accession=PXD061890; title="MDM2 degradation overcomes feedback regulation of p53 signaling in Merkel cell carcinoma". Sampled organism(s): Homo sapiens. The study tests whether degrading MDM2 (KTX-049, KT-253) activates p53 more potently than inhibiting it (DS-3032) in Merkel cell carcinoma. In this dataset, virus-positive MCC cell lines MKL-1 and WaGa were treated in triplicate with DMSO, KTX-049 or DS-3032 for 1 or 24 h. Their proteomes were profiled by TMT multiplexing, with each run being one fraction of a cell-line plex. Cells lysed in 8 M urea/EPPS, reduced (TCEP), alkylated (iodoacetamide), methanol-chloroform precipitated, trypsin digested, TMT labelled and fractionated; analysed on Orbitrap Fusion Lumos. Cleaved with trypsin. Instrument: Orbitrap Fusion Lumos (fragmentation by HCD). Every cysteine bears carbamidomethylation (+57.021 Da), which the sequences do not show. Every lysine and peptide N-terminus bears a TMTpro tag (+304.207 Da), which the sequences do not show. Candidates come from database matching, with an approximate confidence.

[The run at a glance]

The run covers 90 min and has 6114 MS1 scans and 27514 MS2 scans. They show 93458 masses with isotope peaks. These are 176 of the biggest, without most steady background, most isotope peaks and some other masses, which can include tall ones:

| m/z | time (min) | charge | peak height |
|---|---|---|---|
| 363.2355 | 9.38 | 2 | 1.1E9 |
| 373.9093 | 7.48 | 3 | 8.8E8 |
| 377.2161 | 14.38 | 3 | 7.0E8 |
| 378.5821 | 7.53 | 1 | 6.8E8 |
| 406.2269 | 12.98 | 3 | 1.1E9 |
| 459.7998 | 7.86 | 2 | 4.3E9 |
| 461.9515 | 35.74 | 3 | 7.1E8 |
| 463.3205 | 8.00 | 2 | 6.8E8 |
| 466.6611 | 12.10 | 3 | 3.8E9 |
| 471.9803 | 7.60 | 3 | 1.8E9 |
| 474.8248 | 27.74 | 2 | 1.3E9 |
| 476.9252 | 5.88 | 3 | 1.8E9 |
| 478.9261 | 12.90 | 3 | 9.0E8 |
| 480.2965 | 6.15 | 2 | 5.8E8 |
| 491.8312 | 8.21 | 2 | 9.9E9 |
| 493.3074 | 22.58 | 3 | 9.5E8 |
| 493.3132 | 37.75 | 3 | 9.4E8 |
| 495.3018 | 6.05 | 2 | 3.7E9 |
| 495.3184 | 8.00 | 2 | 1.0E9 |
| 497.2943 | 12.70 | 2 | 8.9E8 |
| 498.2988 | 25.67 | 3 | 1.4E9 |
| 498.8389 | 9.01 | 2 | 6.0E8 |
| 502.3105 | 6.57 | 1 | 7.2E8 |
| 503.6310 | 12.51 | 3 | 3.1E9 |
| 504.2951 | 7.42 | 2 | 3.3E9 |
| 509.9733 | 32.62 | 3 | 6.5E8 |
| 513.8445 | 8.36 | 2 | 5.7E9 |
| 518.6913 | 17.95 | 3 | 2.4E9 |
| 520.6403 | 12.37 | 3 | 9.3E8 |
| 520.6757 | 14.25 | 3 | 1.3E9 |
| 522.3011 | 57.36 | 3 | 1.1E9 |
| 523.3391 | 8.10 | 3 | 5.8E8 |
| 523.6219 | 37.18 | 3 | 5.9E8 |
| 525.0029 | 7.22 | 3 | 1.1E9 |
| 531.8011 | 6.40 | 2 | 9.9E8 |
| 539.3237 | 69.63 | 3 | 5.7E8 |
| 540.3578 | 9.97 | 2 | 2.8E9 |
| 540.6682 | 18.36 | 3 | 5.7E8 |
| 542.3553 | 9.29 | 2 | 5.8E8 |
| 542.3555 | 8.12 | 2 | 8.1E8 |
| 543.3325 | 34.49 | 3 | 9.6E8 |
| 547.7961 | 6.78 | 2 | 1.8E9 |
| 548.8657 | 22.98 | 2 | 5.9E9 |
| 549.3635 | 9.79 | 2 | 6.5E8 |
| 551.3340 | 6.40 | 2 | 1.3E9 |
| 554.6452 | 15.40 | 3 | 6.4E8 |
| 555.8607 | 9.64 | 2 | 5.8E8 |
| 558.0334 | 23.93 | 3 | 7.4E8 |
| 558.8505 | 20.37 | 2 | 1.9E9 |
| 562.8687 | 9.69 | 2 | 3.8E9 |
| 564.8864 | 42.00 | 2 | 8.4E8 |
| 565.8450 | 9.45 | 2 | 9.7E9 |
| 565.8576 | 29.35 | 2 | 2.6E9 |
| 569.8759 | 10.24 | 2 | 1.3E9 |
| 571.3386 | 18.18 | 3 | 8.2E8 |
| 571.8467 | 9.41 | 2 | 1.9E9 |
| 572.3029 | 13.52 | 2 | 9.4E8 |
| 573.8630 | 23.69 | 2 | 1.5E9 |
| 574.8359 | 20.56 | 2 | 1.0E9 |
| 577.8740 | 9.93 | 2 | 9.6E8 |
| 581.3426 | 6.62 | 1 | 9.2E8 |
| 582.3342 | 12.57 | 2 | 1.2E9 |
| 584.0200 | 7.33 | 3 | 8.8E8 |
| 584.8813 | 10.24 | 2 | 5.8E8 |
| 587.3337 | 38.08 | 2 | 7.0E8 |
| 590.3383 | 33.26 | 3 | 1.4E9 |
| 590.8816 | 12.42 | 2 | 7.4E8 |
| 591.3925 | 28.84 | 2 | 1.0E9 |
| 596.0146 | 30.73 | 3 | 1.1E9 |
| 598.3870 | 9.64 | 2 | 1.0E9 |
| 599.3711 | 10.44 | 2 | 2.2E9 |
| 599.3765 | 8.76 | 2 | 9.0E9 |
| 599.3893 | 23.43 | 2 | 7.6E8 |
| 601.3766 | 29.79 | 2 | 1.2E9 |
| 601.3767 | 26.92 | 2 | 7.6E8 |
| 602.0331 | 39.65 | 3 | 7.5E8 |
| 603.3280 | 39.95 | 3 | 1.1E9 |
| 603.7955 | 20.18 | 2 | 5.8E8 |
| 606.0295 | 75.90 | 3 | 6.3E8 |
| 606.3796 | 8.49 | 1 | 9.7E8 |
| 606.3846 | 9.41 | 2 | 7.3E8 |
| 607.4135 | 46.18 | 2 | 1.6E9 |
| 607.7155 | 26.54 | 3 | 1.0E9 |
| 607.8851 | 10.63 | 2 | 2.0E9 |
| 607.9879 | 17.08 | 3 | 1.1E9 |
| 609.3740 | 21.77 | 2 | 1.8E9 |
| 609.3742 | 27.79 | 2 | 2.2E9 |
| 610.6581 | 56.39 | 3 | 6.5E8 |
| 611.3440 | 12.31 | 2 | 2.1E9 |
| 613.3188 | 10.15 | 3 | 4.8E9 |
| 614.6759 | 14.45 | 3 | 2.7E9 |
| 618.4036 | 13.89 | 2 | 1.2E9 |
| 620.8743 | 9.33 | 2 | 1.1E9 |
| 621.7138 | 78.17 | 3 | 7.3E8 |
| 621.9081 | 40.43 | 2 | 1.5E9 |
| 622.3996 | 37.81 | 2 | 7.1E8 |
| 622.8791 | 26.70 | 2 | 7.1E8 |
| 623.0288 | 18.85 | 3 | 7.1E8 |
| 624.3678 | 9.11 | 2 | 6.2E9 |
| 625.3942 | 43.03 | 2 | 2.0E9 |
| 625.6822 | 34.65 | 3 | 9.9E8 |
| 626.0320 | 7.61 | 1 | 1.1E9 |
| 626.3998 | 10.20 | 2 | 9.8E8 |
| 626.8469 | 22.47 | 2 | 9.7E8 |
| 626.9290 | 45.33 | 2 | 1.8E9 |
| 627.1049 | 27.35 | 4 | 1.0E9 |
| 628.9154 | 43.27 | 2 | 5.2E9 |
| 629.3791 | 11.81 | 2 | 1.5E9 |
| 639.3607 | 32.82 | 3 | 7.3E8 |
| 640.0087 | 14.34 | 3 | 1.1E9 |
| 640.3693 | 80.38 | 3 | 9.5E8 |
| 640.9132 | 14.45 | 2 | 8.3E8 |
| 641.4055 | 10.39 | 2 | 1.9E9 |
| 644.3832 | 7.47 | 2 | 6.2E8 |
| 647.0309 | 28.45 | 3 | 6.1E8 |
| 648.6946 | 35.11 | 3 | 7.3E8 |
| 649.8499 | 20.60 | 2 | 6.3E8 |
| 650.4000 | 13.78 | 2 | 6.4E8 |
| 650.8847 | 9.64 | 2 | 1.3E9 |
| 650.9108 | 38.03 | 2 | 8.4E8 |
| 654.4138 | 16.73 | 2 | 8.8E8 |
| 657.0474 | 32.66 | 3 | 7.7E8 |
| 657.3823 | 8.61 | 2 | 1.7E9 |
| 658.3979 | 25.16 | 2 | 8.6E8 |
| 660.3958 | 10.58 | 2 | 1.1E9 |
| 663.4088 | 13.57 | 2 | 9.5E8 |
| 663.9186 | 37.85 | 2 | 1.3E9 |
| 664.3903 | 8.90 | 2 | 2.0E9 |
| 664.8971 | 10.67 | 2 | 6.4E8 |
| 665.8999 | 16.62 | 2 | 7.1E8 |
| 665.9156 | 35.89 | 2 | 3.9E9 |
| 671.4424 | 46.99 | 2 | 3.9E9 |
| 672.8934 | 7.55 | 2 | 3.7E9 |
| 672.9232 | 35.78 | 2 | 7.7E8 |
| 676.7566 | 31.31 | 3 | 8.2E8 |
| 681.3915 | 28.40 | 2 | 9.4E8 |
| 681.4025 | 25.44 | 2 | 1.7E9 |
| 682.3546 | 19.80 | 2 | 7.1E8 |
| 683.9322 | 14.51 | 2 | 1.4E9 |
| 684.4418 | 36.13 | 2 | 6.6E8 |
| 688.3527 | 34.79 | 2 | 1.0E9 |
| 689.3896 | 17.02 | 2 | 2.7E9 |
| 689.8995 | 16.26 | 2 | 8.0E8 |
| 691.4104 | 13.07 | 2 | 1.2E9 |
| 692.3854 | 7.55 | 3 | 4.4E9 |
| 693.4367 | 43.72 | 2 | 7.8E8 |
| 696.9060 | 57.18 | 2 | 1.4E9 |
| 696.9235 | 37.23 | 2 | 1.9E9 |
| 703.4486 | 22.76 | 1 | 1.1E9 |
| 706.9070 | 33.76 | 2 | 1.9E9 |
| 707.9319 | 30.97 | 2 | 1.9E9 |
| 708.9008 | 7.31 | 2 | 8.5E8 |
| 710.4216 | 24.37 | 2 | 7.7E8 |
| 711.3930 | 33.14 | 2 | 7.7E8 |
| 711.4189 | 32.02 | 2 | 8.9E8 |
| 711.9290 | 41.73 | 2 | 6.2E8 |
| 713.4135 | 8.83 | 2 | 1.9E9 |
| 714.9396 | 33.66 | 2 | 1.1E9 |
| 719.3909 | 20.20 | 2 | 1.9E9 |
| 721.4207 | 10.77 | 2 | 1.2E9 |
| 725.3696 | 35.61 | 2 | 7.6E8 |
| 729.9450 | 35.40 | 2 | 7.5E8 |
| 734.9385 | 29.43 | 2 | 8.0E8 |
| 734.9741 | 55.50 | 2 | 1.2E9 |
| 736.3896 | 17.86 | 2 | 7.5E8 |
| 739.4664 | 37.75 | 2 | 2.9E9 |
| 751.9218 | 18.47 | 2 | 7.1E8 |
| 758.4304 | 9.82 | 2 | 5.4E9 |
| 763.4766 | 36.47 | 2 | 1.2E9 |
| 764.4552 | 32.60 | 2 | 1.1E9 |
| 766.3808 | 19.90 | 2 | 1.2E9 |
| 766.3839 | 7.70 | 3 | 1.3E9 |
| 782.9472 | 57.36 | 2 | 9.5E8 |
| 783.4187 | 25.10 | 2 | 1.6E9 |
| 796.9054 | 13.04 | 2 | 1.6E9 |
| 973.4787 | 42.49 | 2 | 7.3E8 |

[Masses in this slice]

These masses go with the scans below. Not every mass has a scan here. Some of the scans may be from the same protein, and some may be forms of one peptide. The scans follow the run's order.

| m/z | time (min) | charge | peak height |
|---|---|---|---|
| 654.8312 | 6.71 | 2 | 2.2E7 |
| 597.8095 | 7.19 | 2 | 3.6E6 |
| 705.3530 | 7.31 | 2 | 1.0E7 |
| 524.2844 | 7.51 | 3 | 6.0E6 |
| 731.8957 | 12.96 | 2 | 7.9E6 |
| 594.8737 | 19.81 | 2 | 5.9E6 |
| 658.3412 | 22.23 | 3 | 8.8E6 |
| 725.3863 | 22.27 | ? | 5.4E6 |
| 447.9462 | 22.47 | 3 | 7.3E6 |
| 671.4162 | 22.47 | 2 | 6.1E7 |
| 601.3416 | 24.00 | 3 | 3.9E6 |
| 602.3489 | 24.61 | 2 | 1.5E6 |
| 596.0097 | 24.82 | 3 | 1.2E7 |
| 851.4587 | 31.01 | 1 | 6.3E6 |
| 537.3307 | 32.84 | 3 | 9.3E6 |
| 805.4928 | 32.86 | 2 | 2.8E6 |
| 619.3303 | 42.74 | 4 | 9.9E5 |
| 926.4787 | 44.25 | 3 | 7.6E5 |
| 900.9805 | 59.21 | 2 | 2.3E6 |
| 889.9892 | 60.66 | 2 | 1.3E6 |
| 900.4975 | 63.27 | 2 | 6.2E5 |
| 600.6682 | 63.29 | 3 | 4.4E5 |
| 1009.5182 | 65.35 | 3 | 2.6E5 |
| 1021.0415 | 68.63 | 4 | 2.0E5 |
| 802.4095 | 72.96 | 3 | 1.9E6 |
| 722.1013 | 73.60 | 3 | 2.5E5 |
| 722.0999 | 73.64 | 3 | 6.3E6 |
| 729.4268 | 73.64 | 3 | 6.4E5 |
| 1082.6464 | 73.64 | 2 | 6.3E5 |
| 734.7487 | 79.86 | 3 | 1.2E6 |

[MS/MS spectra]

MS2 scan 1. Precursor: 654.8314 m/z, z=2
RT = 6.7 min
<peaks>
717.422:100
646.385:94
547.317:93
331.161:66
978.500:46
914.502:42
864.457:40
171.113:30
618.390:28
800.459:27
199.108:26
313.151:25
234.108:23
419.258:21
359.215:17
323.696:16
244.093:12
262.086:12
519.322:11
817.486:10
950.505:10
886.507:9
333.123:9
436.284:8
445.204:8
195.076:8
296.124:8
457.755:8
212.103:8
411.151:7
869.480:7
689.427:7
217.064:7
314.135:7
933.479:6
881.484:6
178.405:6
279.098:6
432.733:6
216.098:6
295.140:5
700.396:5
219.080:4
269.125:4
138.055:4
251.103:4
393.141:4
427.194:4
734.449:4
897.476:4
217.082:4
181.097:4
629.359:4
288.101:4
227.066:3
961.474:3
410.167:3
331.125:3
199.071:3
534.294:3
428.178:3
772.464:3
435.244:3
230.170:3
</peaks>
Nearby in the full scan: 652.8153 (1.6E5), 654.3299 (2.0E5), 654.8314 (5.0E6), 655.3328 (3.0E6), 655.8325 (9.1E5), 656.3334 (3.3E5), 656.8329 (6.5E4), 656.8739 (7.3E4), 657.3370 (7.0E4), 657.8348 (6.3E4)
Putative peptide: NQVAM(+15.99)NPTN
Probability correct: 0.99
Annotated peaks: 171.113 internal VA, 181.097 internal PT-H2O, 199.108 internal PT, 212.103 internal NP, 216.098 y2-H2O, 217.082 y2-NH3, 219.080 internal AM(+15.99), 234.108 y2, 262.086 internal M(+15.99)N, 313.151 y3-H2O, 314.135 y3-NH3, 331.161 y3, 333.123 internal AM(+15.99)N, 419.258 b1, 427.194 y4-H2O, 428.178 y4-NH3, 445.204 y4, 519.322 a2, 547.317 b2, 618.390 a3, 629.359 b3-NH3, 646.385 b3, 689.427 a4, 700.396 b4-NH3, 717.422 b4, 800.459 b5-CH4SO, 864.457 b5, 914.502 b6-CH4SO, 950.505 a6, 961.474 b6-NH3, 978.500 b6

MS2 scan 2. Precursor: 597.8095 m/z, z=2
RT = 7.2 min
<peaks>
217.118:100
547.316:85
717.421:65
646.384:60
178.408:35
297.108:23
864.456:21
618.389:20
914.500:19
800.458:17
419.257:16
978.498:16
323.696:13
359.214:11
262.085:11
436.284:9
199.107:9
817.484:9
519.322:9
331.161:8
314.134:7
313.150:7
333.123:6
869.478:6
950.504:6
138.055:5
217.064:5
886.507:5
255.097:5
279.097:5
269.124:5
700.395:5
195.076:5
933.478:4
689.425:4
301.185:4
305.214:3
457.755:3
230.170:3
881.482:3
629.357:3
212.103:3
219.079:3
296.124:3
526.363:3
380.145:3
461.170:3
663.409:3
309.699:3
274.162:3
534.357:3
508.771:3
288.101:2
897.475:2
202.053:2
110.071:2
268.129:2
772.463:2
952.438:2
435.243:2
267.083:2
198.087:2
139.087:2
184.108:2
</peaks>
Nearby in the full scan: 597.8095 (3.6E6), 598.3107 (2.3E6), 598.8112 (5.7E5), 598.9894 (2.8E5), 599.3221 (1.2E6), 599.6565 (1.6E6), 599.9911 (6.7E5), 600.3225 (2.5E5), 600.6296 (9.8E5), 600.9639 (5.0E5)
Relative to scan 1, the neutral mass is about 114.04 Da lighter. The peaks in common include scan 1's b1, b2, b3, b4, b5 and b6. Moved by the same mass: scan 1's y3 to 217.118 (y2 here), y4 to 331.161 (y3 here).
Putative peptide: NQVAM(+15.99)NPT
Probability correct: 0.99
Annotated peaks: 184.108 internal NP-CO, 199.107 y2-H2O, 212.103 internal NP, 217.118 y2, 219.079 internal AM(+15.99), 262.085 internal M(+15.99)N, 305.214 intact tag, 313.150 y3-H2O, 314.134 y3-NH3, 331.161 y3, 333.123 internal AM(+15.99)N, 419.257 b1, 461.170 y4-NH3, 519.322 a2, 547.316 b2, 618.389 a3, 629.357 b3-NH3, 646.384 b3, 689.425 a4, 700.395 b4-NH3, 717.421 b4, 800.458 b5-CH4SO, 864.456 b5, 914.500 b6-CH4SO, 950.504 a6, 978.498 b6

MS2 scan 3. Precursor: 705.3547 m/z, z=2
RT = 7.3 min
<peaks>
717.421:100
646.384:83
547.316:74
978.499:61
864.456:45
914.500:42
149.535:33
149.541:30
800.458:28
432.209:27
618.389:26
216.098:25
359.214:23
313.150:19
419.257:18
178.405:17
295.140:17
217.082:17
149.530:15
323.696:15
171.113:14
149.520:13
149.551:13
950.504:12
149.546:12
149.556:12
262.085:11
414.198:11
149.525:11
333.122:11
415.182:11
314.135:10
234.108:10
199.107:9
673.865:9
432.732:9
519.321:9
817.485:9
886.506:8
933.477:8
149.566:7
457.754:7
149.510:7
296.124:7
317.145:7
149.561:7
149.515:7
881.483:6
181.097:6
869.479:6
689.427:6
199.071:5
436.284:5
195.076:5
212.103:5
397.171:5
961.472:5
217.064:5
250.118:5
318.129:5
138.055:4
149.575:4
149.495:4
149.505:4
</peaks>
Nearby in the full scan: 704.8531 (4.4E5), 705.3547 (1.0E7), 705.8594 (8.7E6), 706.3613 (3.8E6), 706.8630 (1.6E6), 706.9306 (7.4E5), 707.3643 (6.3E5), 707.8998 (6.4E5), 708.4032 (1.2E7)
Relative to scan 1, the neutral mass is about 101.05 Da heavier. Recurring here: that scan's b1, b2, b3, b4, b5 and b6. Moved by the same mass: scan 1's y3 to 432.209 (y4 here).
Putative peptide: NQVAM(+15.99)NPTNT
Probability correct: 0.99
Annotated peaks: 171.113 internal VA, 181.097 internal PT-H2O, 199.107 internal PT, 212.103 internal NP, 216.098 y2-H2O, 217.082 y2-NH3, 234.108 y2, 262.085 internal M(+15.99)N, 295.140 internal NPT-H2O, 313.150 internal NPT, 317.145 y3-H2O, 318.129 y3-NH3, 333.122 internal AM(+15.99)N, 414.198 y4-H2O, 415.182 y4-NH3, 419.257 b1, 432.209 y4, 519.321 a2, 547.316 b2, 618.389 a3, 646.384 b3, 689.427 a4, 717.421 b4, 800.458 b5-CH4SO, 864.456 b5, 914.500 b6-CH4SO, 950.504 a6, 961.472 b6-NH3, 978.499 b6

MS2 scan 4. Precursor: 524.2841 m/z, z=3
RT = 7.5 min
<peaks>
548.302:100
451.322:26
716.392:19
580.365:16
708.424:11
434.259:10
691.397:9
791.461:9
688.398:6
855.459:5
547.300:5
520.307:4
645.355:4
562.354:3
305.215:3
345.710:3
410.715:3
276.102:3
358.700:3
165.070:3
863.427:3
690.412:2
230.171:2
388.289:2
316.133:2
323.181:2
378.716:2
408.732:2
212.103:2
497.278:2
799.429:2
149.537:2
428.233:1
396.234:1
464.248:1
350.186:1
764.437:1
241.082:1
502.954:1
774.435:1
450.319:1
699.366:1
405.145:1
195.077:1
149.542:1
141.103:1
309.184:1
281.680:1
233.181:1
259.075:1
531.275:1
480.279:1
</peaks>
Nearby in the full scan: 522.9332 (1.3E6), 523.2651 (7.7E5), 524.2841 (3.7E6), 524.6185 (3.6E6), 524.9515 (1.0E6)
Putative peptide: ENPAM(+15.99)QEK
Probability correct: 0.99
Annotated peaks: 212.103 internal NP, 276.102 internal M(+15.99)Q, 281.680 y2-H2O(2+), 305.215 intact tag, 316.133 internal PAM(+15.99), 345.710 y3-H2O(2+), 396.234 y4-CH4SO(2+), 405.145 internal M(+15.99)QE, 428.233 y4(2+), 434.259 b1, 451.322 y1, 502.954 precursor-CH4SO(3+), 520.307 a2, 531.275 b2-NH3, 548.302 b2, 562.354 y2-H2O, 580.365 y2, 645.355 b3, 688.398 a4, 690.412 y3-H2O, 691.397 y3-NH3, 699.366 b4-NH3, 708.424 y3, 716.392 b4, 791.461 y4-CH4SO, 799.429 b5-CH4SO, 855.459 y4, 863.427 b5

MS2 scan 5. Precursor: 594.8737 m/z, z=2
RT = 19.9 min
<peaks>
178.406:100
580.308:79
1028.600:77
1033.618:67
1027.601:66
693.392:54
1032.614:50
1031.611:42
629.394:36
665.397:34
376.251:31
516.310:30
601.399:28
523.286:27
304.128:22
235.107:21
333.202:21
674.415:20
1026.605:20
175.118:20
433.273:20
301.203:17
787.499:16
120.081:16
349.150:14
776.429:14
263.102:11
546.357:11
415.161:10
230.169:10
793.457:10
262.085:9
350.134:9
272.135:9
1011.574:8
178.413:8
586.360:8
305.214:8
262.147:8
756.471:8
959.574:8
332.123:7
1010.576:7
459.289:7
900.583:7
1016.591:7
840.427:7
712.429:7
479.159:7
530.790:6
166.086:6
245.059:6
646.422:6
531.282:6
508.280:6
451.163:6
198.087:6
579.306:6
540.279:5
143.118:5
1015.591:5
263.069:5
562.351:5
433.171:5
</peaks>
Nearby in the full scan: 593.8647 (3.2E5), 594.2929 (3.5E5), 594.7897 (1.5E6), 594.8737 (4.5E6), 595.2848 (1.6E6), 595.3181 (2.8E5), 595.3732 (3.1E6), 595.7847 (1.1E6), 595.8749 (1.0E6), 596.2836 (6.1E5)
Putative peptide: QIQLINR
Probability correct: 0.90
Annotated peaks: 175.118 y1, 272.135 y2-NH3, 305.214 intact tag, 433.273 b1, 546.357 b2, 586.360 precursor-NH3(2+), 646.422 a3, 674.415 b3, 756.471 y6, 787.499 b4, 900.583 b5

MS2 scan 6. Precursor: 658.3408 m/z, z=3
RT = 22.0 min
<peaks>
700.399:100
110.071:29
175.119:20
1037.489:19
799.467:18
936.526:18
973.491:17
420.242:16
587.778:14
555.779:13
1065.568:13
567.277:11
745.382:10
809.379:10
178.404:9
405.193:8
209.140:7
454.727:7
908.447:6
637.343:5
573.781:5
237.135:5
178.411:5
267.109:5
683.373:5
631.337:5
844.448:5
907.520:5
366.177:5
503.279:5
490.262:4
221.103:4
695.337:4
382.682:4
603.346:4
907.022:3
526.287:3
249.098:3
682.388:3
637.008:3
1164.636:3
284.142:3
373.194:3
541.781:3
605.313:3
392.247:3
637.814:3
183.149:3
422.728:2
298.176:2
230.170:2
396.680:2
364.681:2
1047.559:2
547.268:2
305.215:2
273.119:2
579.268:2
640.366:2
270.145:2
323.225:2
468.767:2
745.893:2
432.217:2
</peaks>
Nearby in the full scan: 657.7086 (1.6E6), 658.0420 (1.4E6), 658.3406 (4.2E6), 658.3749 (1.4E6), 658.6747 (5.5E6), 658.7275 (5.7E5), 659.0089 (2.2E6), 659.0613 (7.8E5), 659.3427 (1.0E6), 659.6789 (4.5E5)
Putative peptide: N(+0.98)M(+15.99)QNVEHVPLSLDR
Probability correct: 0.99
Annotated peaks: 110.071 imm(H), 175.119 y1, 209.140 internal HV-CO, 237.135 internal HV, 249.098 internal EH-H2O, 267.109 internal EH, 273.119 y2-NH3, 298.176 internal PLS, 305.215 intact tag, 366.177 internal VEH, 392.247 a1, 420.242 b1, 468.767 y8(2+), 490.262 y4, 503.279 b2-CH4SO, 526.287 internal PLSLD, 567.277 b2, 579.268 b7-NH3(2+), 587.778 b7(2+), 603.346 y5, 631.337 b3-CH4SO, 637.008 precursor-CH4SO(3+), 637.343 precursor-CH4SO(3+) M+1, 682.388 y6-H2O, 683.373 y6-NH3, 695.337 b3, 700.399 y6, 745.382 b4-CH4SO, 799.467 y7, 809.379 b4, 844.448 b5-CH4SO, 908.447 b5, 936.526 y8, 973.491 b6-CH4SO, 1037.489 b6, 1047.559 y9-H2O, 1065.568 y9, 1164.636 y10

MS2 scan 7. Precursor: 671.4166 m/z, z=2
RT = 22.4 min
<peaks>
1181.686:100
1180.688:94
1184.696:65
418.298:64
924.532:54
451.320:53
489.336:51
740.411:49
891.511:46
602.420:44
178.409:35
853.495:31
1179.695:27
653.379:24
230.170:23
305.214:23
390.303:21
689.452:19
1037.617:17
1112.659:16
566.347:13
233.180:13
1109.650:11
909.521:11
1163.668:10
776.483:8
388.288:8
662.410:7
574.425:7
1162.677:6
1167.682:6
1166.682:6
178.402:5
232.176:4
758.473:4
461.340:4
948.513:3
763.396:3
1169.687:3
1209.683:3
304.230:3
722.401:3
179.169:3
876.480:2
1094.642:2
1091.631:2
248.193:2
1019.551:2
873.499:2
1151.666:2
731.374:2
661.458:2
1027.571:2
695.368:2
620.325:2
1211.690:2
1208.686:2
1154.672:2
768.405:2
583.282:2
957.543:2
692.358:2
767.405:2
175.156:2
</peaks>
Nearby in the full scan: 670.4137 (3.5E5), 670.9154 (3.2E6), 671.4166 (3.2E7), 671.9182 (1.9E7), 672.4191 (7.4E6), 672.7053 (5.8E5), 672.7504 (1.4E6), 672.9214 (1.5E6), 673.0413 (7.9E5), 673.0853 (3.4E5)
Putative peptide: LALSSDK
Probability correct: 0.99
Annotated peaks: 305.214 intact tag, 390.303 a1, 418.298 b1, 451.320 y1, 461.340 a2, 489.336 b2, 566.347 y2, 574.425 a3, 602.420 b3, 653.379 y3, 661.458 a4, 662.410 precursor-H2O(2+), 689.452 b4, 722.401 y4-H2O, 740.411 y4, 758.473 b5-H2O, 776.483 b5, 853.495 y5, 873.499 b6-H2O, 891.511 b6, 924.532 y6

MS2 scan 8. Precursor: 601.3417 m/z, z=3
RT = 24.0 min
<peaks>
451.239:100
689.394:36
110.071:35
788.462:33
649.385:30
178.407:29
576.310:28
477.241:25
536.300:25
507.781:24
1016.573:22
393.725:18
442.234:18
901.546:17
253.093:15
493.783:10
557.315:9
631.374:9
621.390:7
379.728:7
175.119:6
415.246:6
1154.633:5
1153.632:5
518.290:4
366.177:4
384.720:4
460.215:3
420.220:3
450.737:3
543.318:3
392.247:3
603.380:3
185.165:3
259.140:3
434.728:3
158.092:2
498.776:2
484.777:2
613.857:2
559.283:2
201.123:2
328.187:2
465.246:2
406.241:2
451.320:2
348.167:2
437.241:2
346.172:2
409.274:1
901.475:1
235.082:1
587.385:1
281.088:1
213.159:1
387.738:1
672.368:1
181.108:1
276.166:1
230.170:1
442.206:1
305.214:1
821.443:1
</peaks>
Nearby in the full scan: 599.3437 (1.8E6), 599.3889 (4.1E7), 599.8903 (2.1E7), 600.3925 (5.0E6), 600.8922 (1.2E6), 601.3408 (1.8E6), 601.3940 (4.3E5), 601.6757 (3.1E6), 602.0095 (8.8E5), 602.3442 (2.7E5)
Putative peptide: unassigned

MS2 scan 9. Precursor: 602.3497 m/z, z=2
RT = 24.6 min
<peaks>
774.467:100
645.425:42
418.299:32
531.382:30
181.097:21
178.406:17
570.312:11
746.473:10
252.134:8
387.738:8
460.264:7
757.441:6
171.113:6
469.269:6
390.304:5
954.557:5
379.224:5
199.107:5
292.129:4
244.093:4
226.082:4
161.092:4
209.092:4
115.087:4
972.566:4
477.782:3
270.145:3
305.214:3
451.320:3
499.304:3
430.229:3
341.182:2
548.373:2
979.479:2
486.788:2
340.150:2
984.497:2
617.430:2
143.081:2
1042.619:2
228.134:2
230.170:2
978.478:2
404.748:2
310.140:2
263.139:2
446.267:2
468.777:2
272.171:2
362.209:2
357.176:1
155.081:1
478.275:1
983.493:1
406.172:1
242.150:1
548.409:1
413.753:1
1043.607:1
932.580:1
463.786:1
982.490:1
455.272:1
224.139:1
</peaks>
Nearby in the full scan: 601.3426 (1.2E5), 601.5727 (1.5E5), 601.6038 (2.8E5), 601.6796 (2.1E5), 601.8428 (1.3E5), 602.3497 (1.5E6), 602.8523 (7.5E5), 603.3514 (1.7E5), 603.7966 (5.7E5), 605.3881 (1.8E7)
Putative peptide: IINEPTAAA
Probability correct: 0.99
Annotated peaks: 143.081 y2-H2O, 161.092 y2, 171.113 internal PT-CO, 181.097 internal PT-H2O, 199.107 internal PT, 226.082 internal NE-H2O, 228.134 internal IN, 244.093 internal NE, 252.134 internal PTA-H2O, 270.145 internal PTA, 305.214 intact tag, 341.182 internal PTAA, 357.176 internal INE, 390.304 a1, 418.299 b1, 430.229 y5, 531.382 b2, 617.430 a3, 645.425 b3, 746.473 a4, 757.441 b4-NH3, 774.467 b4, 954.557 b6-H2O, 972.566 b6, 1043.607 b7

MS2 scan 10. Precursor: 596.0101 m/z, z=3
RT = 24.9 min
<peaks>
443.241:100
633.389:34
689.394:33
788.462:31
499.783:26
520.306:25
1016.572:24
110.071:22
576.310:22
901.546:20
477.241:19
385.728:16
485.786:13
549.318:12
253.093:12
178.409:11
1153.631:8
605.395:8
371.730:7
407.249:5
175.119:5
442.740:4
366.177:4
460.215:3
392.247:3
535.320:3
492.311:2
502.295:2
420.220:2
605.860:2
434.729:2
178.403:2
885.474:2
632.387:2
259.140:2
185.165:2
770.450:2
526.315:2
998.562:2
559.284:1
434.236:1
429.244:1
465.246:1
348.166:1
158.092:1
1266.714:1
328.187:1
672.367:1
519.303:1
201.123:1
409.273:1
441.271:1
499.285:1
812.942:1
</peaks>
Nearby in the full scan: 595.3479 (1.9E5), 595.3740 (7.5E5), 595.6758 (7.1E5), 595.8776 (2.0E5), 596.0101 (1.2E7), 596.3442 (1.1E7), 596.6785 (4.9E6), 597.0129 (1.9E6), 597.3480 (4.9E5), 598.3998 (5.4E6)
Putative peptide: SQIHDIVLVGGSTR
Probability correct: 0.99
Annotated peaks: 110.071 imm(H), 158.092 y1-NH3, 175.119 y1, 253.093 internal HD, 259.140 y2-NH3, 328.187 internal DIV, 366.177 internal IHD, 385.728 b4(2+), 392.247 b1, 420.220 y4, 434.236 b5-H2O(2+), 434.729 b5-NH3(2+), 441.271 internal DIVL, 443.241 b5(2+), 460.215 y5-NH3, 465.246 internal HDIV, 477.241 y5, 492.311 a2, 499.783 b6(2+), 502.295 b2-H2O, 520.306 b2, 549.318 b7(2+), 559.284 y6-NH3, 576.310 y6, 605.395 a3, 605.860 b8(2+), 633.389 b3, 672.367 y7-NH3, 689.394 y7, 770.450 b4, 788.462 y8, 885.474 b5, 901.546 y9, 998.562 b6, 1016.572 y10, 1153.631 y11, 1266.714 y12

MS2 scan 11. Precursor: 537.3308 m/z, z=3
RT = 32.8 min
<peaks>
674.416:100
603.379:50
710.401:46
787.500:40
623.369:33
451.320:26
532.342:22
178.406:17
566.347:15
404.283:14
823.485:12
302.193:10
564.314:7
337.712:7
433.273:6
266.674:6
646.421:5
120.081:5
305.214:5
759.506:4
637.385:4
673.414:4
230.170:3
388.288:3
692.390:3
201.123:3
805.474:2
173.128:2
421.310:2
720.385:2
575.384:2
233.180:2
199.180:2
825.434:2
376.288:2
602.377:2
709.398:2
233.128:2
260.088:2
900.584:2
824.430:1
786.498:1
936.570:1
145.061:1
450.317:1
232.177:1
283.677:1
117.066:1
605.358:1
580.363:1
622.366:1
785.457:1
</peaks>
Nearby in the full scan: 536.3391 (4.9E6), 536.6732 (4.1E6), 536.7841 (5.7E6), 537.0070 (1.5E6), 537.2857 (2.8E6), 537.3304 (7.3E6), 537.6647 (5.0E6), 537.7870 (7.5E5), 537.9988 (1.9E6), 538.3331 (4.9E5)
Putative peptide: VQAAILSGDK
Probability correct: 0.99
Annotated peaks: 117.066 internal SG-CO, 145.061 internal SG, 173.128 internal LS-CO, 201.123 internal LS, 260.088 internal SGD, 283.677 y2(2+), 305.214 intact tag, 376.288 a1, 404.283 b1, 451.320 y1, 532.342 b2, 566.347 y2, 575.384 a3, 603.379 b3, 605.358 y3-H2O, 623.369 y3, 646.421 a4, 674.416 b4, 692.390 y4-H2O, 710.401 y4, 759.506 a5, 787.500 b5, 805.474 y5-H2O, 823.485 y5, 900.584 b6, 936.570 y6

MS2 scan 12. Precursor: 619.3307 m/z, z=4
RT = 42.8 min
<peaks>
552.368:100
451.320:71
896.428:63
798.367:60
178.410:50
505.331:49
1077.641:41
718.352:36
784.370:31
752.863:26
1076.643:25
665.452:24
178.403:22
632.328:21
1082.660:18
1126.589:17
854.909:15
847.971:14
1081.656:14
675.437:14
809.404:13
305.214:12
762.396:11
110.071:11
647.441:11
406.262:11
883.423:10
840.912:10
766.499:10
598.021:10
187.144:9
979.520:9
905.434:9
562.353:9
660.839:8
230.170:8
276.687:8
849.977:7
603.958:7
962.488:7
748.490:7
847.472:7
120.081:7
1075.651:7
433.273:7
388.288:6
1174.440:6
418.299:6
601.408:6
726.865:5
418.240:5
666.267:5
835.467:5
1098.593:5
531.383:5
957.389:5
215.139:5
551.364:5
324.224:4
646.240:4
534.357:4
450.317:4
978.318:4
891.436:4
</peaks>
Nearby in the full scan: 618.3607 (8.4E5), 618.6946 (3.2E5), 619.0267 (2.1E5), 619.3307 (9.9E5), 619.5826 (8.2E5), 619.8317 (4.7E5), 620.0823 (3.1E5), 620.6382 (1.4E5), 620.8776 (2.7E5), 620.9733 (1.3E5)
Putative peptide: TVIGCSGFHGDCLTLTK
Probability correct: 0.99
Annotated peaks: 110.071 imm(H), 120.081 imm(F), 187.144 internal LT-CO, 215.139 internal LT, 276.687 y2(2+), 305.214 intact tag, 324.224 y3-H2O(2+), 406.262 b1, 451.320 y1, 505.331 b2, 534.357 y2-H2O, 552.368 y2, 632.328 b9(2+), 647.441 y3-H2O, 660.839 b10(2+), 665.452 y3, 675.437 b4, 718.352 b11(2+), 748.490 y4-H2O, 766.499 y4, 798.367 b12(2+), 835.467 b5, 854.909 b13(2+), 891.436 y13-H2O(2+), 896.428 b14-H2O(2+), 905.434 b14(2+), 979.520 b7, 1098.593 a8, 1126.589 b8

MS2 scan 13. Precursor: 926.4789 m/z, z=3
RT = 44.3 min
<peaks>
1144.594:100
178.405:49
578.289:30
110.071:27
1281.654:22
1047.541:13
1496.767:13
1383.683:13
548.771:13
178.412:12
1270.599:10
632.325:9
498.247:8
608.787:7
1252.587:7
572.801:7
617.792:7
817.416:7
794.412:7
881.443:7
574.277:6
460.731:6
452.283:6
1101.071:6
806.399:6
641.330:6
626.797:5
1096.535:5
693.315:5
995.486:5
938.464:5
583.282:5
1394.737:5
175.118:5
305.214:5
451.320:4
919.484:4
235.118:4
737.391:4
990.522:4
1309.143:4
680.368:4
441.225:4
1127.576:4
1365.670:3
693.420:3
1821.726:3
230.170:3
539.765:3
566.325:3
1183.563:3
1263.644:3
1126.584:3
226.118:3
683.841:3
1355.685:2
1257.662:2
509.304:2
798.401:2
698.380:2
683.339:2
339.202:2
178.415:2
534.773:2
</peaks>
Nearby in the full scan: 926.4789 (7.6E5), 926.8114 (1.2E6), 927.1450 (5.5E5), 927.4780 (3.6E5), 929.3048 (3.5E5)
Putative peptide: FGGGGGGSGGTSSLIHPGALLDSQSTR
Probability correct: 0.99
Annotated peaks: 110.071 imm(H), 175.118 y1, 226.118 internal PGA, 235.118 internal HP, 305.214 intact tag, 339.202 internal PGAL, 452.283 b1, 509.304 b2, 566.325 b3, 572.801 y11(2+), 578.289 y5, 632.325 y12-H2O(2+), 641.330 y12(2+), 680.368 b5, 693.315 y6, 737.391 b6, 794.412 b7, 806.399 y7, 817.416 b16(2+), 881.443 b8, 919.484 y8, 938.464 b9, 990.522 y9, 995.486 b10, 1047.541 y10, 1096.535 b11, 1126.584 y11-H2O, 1127.576 y11-NH3, 1144.594 y11, 1183.563 b12, 1252.587 b13-H2O, 1263.644 y12-H2O, 1270.599 b13, 1281.654 y12, 1355.685 a14, 1365.670 b14-H2O, 1383.683 b14, 1394.737 y13, 1496.767 b15

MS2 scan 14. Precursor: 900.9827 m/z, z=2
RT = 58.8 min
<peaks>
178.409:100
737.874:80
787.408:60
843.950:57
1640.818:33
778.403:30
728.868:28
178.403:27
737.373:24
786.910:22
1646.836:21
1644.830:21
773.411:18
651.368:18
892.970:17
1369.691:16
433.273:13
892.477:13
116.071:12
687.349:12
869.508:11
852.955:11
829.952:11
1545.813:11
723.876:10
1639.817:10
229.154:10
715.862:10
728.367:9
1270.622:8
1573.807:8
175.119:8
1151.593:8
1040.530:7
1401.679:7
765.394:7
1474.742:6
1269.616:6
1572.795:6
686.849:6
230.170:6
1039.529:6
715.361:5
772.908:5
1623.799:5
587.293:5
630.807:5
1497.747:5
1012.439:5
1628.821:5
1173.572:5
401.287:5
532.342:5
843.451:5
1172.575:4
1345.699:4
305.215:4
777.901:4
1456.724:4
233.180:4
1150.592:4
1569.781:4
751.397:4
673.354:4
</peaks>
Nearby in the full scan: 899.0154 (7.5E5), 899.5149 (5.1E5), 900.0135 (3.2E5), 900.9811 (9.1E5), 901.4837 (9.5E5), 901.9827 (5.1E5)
Putative peptide: QVTESVSDSITVLP + a sodium ion in place of a proton (+21.982 Da) (site open)
Probability correct: 0.40
Could also be: something else (0.60)
Annotated peaks: 116.071 y1, 229.154 y2, 305.215 intact tag, 433.273 b1, 532.342 b2, 1039.529 y10, 1172.575 b8, 1173.572 b8 M+1, 1269.616 y12, 1270.622 y12 M+1, 1456.724 b11-NH3, 1572.795 b12, 1573.807 b12 M+1

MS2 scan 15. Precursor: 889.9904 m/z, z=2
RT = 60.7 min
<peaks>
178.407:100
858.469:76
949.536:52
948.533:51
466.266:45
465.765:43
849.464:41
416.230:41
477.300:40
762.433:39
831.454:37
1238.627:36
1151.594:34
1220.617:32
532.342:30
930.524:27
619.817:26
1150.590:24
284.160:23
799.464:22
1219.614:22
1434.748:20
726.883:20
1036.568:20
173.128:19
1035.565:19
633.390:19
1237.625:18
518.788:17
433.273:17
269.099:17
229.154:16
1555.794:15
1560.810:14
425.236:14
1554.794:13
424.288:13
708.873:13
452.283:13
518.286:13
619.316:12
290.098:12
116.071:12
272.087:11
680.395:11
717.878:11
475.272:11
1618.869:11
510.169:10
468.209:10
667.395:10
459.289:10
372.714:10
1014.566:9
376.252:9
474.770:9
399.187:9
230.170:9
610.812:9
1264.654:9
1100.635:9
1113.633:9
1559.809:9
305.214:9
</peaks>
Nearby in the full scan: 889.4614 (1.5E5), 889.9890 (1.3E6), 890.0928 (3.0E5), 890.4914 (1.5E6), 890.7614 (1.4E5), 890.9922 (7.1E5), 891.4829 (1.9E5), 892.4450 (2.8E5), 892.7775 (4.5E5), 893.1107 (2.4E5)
Putative peptide: QVTESVSDSITVLP
Probability correct: 0.99
Annotated peaks: 116.071 y1, 229.154 y2, 272.087 internal SDS-H2O, 290.098 internal SDS, 305.214 intact tag, 433.273 b1, 532.342 b2, 633.390 b3, 762.433 b4, 831.454 y8, 849.464 b5, 948.533 b6, 949.536 b6 M+1, 1035.565 b7, 1036.568 b7 M+1, 1150.590 b8, 1151.594 b8 M+1, 1219.614 b9-H2O, 1220.617 b9-H2O M+1, 1237.625 b9

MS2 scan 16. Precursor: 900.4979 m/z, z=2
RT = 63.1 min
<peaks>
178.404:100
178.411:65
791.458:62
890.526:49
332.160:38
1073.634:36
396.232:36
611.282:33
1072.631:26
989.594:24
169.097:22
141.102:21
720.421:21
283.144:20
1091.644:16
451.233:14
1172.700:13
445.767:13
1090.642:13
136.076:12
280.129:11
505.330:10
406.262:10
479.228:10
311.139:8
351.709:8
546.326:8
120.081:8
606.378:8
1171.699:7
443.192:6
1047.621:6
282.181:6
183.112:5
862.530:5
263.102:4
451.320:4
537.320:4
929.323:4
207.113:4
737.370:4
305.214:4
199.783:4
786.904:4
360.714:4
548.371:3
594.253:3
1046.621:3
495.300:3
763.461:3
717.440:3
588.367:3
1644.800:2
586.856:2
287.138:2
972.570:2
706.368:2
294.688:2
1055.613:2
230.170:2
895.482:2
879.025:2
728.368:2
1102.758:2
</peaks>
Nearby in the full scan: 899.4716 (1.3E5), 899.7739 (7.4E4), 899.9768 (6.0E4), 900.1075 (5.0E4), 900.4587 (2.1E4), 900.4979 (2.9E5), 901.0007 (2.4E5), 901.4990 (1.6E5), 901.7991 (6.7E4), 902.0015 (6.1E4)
Putative peptide: TVTNAVVTVPAYFN
Probability correct: 0.99
Annotated peaks: 120.081 imm(F), 136.076 imm(Y), 141.102 internal PA-CO, 169.097 internal PA, 263.102 y2-NH3, 280.129 y2, 283.144 internal YF-CO, 305.214 intact tag, 311.139 internal YF, 332.160 internal PAY, 406.262 b1, 443.192 y3, 479.228 internal PAYF, 505.330 b2, 588.367 b3-H2O, 594.253 y5-NH3, 606.378 b3, 611.282 y5, 720.421 b4, 763.461 a5, 791.458 b5, 862.530 a6, 890.526 b6, 972.570 b7-NH3, 989.594 b7, 1072.631 b8-H2O, 1090.642 b8, 1091.644 b8 M+1, 1171.699 b9-H2O

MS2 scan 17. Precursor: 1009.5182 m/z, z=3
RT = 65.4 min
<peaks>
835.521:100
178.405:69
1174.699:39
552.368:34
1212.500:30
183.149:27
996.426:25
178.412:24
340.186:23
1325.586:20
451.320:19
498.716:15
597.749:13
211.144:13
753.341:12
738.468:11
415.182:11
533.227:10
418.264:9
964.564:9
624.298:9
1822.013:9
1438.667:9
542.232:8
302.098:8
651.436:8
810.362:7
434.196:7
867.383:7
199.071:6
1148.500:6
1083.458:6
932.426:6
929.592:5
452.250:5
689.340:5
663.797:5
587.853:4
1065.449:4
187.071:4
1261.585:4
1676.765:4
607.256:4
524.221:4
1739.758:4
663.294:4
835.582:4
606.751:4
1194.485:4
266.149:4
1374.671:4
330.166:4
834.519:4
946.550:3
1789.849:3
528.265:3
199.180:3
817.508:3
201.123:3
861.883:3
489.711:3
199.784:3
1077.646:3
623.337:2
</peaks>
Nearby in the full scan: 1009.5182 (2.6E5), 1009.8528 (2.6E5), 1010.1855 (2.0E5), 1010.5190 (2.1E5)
Putative peptide: M(+15.99)GDEGGESELLGEDLPLEPSVTK
Probability correct: 0.99
Annotated peaks: 183.149 internal LP-CO, 187.071 internal EG, 201.123 internal VT, 211.144 internal LP, 302.098 internal GDE, 330.166 internal SEL, 340.186 internal PLE, 415.182 internal LGED, 418.264 y5(2+), 451.320 y1, 452.250 b1, 552.368 y2, 587.853 y8(2+), 623.337 internal PLEPSV, 624.298 b3, 651.436 y3, 689.340 b4-CH4SO, 738.468 y4, 753.341 b4, 810.362 b5, 817.508 y5-H2O, 835.521 y5, 867.383 b6, 932.426 b7-CH4SO, 946.550 y6-H2O, 964.564 y6, 996.426 b7, 1065.449 b8-H2O, 1077.646 y7, 1083.458 b8, 1148.500 b9-CH4SO, 1174.699 y8, 1194.485 b9-H2O, 1212.500 b9, 1261.585 b10-CH4SO, 1325.586 b10, 1374.671 b11-CH4SO, 1438.667 b11, 1739.758 b14

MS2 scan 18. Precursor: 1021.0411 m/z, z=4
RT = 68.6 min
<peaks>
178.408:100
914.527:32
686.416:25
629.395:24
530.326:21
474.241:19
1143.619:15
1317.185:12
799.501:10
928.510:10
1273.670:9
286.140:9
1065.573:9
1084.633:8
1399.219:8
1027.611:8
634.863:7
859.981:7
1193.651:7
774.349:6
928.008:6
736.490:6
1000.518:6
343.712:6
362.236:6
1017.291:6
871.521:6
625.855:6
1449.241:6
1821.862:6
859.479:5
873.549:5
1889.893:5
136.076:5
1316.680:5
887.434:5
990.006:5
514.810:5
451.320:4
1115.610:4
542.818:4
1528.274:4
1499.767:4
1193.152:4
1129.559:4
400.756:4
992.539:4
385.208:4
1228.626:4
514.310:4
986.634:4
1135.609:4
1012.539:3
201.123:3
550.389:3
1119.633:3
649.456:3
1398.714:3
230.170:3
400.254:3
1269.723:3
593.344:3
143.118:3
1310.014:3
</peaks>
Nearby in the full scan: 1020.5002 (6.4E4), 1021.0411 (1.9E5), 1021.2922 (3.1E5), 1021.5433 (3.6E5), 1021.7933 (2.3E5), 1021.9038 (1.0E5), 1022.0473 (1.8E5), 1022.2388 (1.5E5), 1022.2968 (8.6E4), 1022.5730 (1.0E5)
Putative peptide: GPAVGIDLGTTYSCVGVFQHGKVEIIANDQGNR
Probability correct: 0.99
Annotated peaks: 136.076 imm(Y), 286.140 internal GID, 362.236 b1, 385.208 internal VGID, 474.241 y4, 530.326 b3, 629.395 b4, 686.416 b5, 774.349 y7, 799.501 b6, 859.479 y13(2+), 859.981 y13(2+) M+1, 887.434 y8, 914.527 b7, 928.008 y14(2+), 928.510 y14(2+) M+1, 1000.518 y9, 1027.611 b8, 1065.573 y16(2+), 1084.633 b9, 1129.559 y10, 1143.619 y18(2+), 1193.152 y19(2+), 1193.651 y19(2+) M+1, 1228.626 y11, 1316.680 y21(2+), 1317.185 y21(2+) M+1

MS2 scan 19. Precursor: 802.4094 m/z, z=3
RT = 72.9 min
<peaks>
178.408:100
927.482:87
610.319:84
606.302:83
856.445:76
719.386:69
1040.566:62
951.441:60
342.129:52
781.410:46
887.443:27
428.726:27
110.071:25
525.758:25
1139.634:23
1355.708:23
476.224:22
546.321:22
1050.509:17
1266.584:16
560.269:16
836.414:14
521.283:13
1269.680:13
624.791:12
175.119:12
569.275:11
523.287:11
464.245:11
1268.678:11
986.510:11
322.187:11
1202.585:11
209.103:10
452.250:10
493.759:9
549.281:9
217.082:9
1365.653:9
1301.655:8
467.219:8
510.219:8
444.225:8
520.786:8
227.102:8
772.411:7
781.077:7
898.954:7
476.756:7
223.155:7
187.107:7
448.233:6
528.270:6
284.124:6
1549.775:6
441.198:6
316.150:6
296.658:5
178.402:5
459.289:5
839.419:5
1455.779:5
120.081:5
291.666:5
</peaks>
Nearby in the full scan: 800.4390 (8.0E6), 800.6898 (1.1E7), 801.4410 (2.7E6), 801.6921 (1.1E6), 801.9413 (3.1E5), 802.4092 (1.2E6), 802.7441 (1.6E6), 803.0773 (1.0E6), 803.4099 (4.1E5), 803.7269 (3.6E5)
Putative peptide: M(+15.99)ASPEDVSEVLAHIGTCLR
Probability correct: 0.99
Annotated peaks: 110.071 imm(H), 175.119 y1, 187.107 internal VS, 209.103 internal AH, 217.082 internal SE, 227.102 internal PE, 316.150 internal VSE, 322.187 internal LAH, 342.129 internal PED, 428.726 y7(2+), 441.198 internal PEDV, 448.233 y3, 452.250 b1, 459.289 b2-CH4SO, 464.245 y8(2+), 520.786 y9(2+), 523.287 b2, 546.321 b3-CH4SO, 549.281 y4, 606.302 y5, 610.319 b3, 719.386 y6, 772.411 b5-CH4SO, 781.077 precursor-CH4SO(3+), 836.414 b5, 839.419 y7-NH3, 856.445 y7, 887.443 b6-CH4SO, 927.482 y8, 951.441 b6, 986.510 b7-CH4SO, 1040.566 y9, 1050.509 b7, 1139.634 y10, 1202.585 b9-CH4SO, 1266.584 b9, 1268.678 y11, 1269.680 y11 M+1, 1301.655 b10-CH4SO, 1355.708 y12, 1365.653 b10, 1549.775 b12

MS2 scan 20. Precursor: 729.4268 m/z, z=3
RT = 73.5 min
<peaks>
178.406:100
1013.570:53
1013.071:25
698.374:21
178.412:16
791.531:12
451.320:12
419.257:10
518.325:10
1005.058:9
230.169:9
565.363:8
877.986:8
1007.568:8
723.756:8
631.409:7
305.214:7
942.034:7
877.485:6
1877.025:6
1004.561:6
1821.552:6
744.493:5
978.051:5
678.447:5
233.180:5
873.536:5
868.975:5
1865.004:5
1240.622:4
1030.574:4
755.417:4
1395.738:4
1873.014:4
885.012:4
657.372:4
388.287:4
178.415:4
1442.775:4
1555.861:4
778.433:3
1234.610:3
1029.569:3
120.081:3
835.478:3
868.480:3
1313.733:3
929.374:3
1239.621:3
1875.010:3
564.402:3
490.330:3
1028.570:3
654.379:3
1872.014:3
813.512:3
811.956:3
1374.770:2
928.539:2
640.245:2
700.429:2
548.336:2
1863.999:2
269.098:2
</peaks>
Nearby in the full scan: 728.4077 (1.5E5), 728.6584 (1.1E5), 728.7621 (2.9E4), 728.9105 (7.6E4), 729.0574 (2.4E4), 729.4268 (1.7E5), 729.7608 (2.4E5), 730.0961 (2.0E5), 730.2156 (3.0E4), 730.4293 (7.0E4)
Putative peptide: NVLLEQSGIDILNK and a sodium ion in place of a proton (+21.982 Da), position not fixed by the fragments
Probability correct: 0.90
Annotated peaks: 305.214 intact tag, 419.257 b1, 451.320 y1, 490.330 a2, 518.325 b2, 548.336 y2-NH3, 565.363 y2, 631.409 b3, 657.372 y9(2+), 678.447 y3, 723.756 precursor-NH3(3+), 744.493 b4, 778.433 y11(2+), 791.531 y4, 873.536 b5, 928.539 y5, 1313.733 y9, 1395.738 b10, 1442.775 y10, 1555.861 y11

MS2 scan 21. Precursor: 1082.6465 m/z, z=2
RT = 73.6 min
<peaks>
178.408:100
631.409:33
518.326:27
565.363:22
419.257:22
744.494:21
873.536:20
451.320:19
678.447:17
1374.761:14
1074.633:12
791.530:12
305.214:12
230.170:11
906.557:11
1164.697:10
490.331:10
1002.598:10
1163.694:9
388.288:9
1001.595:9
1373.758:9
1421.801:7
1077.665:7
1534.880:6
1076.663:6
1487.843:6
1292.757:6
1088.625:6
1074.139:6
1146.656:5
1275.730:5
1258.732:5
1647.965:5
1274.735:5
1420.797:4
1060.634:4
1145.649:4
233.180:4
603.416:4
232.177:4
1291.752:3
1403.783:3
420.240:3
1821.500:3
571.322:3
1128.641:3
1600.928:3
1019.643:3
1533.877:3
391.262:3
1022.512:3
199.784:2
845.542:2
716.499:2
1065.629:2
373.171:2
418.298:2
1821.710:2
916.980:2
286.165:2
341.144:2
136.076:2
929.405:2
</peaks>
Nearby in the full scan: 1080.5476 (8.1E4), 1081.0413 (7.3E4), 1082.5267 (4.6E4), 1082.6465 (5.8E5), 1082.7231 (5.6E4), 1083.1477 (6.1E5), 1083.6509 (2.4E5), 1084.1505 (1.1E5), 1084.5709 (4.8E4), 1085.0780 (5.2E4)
Relative to scan 20, this peptide measures about 21.98 Da lighter. Shared peaks include scan 20's b2, b3, b4, b5, y1, y2, y3 and y4. Moved by the same mass: that scan's b10 to 1373.758, y5 to 906.557, y9 to 1291.752, y10 to 1420.797, y11 to 1533.877.
Putative peptide: NVLLEQSGIDILNK
Probability correct: 0.99
Annotated peaks: 305.214 intact tag, 373.171 internal SGID, 391.262 a1, 419.257 b1, 451.320 y1, 490.331 a2, 518.326 b2, 565.363 y2, 603.416 a3, 631.409 b3, 678.447 y3, 716.499 a4, 744.494 b4, 791.530 y4, 845.542 a5, 873.536 b5, 906.557 y5, 1001.595 b6, 1002.598 b6 M+1, 1019.643 y6, 1060.634 a7, 1074.139 precursor-NH3(2+), 1074.633 precursor-NH3(2+) M+1, 1076.663 y7, 1077.665 y7 M+1, 1088.625 b7, 1145.649 b8, 1146.656 b8 M+1, 1163.694 y8, 1164.697 y8 M+1, 1258.732 b9, 1274.735 y9-NH3, 1275.730 y9-NH3 M+1, 1291.752 y9, 1373.758 b10, 1374.761 b10 M+1, 1420.797 y10, 1421.801 y10 M+1, 1533.877 y11

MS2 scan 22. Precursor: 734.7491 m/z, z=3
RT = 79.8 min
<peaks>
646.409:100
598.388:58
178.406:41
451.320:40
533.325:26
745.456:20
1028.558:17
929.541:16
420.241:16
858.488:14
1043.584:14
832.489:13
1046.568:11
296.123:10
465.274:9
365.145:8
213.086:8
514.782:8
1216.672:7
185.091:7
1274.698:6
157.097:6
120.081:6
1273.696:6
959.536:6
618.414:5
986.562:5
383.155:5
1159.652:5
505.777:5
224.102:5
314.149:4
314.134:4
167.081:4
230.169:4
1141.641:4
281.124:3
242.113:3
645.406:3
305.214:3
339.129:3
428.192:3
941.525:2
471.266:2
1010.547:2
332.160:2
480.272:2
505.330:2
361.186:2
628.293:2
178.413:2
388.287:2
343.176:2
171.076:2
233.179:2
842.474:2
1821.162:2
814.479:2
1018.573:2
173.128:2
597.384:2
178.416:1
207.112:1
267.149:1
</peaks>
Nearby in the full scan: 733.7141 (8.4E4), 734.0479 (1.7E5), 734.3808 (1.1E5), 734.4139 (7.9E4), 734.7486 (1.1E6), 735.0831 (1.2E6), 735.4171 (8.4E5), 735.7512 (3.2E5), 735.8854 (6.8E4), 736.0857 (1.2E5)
Putative peptide: DILPDTSLGGPSFFK
Probability correct: 0.99
Annotated peaks: 120.081 imm(F), 157.097 internal PS-CO, 167.081 internal PS-H2O, 185.091 internal PS, 213.086 internal PD, 224.102 internal GPS-H2O, 242.113 internal GPS, 296.123 internal PDT-H2O, 305.214 intact tag, 314.134 internal PDT, 314.149 internal PSF-H2O, 332.160 internal PSF, 420.241 b1, 451.320 y1, 465.274 y5(2+), 505.330 a2, 533.325 b2, 598.388 y2, 618.414 a3, 646.409 b3, 745.456 y3, 814.479 y4-H2O, 832.489 y4, 858.488 b5, 929.541 y5, 941.525 b6-H2O, 959.536 b6, 986.562 y6, 1018.573 a7, 1028.558 b7-H2O, 1043.584 y7, 1046.568 b7, 1141.641 b8-H2O, 1159.652 b8, 1216.672 b9, 1273.696 b10, 1274.698 b10 M+1

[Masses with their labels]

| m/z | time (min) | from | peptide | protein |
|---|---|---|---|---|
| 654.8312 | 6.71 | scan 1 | NQVAM(+15.99)NPTN | HSPA8 (or a close relative) |
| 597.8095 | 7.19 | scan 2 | NQVAM(+15.99)NPT | HSPA8 (or a close relative) |
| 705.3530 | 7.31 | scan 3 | NQVAM(+15.99)NPTNT | HSPA8 (or a close relative) |
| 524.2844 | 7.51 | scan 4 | ENPAM(+15.99)QEK | SPAG9 |
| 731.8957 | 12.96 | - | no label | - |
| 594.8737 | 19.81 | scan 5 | QIQLINR | MARF1 |
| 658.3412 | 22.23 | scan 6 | N(+0.98)M(+15.99)QNVEHVPLSLDR | PSMB1 |
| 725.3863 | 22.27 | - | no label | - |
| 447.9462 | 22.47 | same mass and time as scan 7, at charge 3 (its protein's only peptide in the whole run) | LALSSDK | COMMD8 (rests on one peptide) |
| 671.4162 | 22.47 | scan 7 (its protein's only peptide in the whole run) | LALSSDK | COMMD8 (rests on one peptide) |
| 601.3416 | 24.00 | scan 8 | no label | - |
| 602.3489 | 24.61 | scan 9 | IINEPTAAA | HSPA8 (or a close relative) |
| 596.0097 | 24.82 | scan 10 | SQIHDIVLVGGSTR | HSPA8 |
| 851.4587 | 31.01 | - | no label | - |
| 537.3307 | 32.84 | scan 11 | VQAAILSGDK | HSPA8 |
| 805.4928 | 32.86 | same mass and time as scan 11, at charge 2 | VQAAILSGDK | HSPA8 |
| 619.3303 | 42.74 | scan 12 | TVIGCSGFHGDCLTLTK | PSMB1 |
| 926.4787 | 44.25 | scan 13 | FGGGGGGSGGTSSLIHPGALLDSQSTR | MARF1 |
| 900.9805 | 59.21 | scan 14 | QVTESVSDSITVLP plus a sodium ion in place of a proton (+21.982 Da), site not determined (only a guess) | CUTA, if the peptide is right |
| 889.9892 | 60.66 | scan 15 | QVTESVSDSITVLP | CUTA |
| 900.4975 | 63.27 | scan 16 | TVTNAVVTVPAYFN | HSPA8 |
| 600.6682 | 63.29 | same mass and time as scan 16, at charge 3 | TVTNAVVTVPAYFN | HSPA8 |
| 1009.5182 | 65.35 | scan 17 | M(+15.99)GDEGGESELLGEDLPLEPSVTK | SPAG9 |
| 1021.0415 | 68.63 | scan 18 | GPAVGIDLGTTYSCVGVFQHGKVEIIANDQGNR | HSPA8 |
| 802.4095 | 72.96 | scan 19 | M(+15.99)ASPEDVSEVLAHIGTCLR | CARMIL1 |
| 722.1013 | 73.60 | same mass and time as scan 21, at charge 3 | NVLLEQSGIDILNK | CARMIL1 |
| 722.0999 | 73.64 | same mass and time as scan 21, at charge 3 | NVLLEQSGIDILNK | CARMIL1 |
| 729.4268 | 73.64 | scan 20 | NVLLEQSGIDILNK with a sodium ion in place of a proton (+21.982 Da) (unlocalised) | CARMIL1 |
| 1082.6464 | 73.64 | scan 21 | NVLLEQSGIDILNK | CARMIL1 |
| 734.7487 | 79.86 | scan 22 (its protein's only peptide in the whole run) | DILPDTSLGGPSFFK | PLEKHM1 (rests on one peptide) |

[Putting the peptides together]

- Scans 1, 2, 3, 9, 10, 11, 16 and 18: 8 peptides of Heat shock cognate 71 kDa protein (HSPA8, P11142). These scans cover residues 4-36, 57-66, 138-151, 172-180, 329-342 and 375-384 of its 646 residues. 4 of the peptides could also come from a close relative.
- Scans 4 and 17: 2 peptides of C-Jun-amino-terminal kinase-interacting protein 4 (SPAG9, O60271). These scans cover residues 540-547 and 1283-1305 of its 1321 residues.
- Scans 5 and 13: 2 peptides of Meiosis regulator and mRNA stability factor 1 (MARF1, Q9Y4F3). These scans cover residues 116-142 and 1403-1409 of its 1742 residues.
- Scans 6 and 12: 2 peptides of Proteasome subunit beta type-1 (PSMB1, P20618). These scans cover residues 78-94 and 185-198 of its 241 residues.
- Scans 19, 20 and 21: 2 peptides of F-actin-uncapping protein LRRC16A (CARMIL1, Q5VZK9). These scans cover residues 97-115 and 820-833 of its 1371 residues.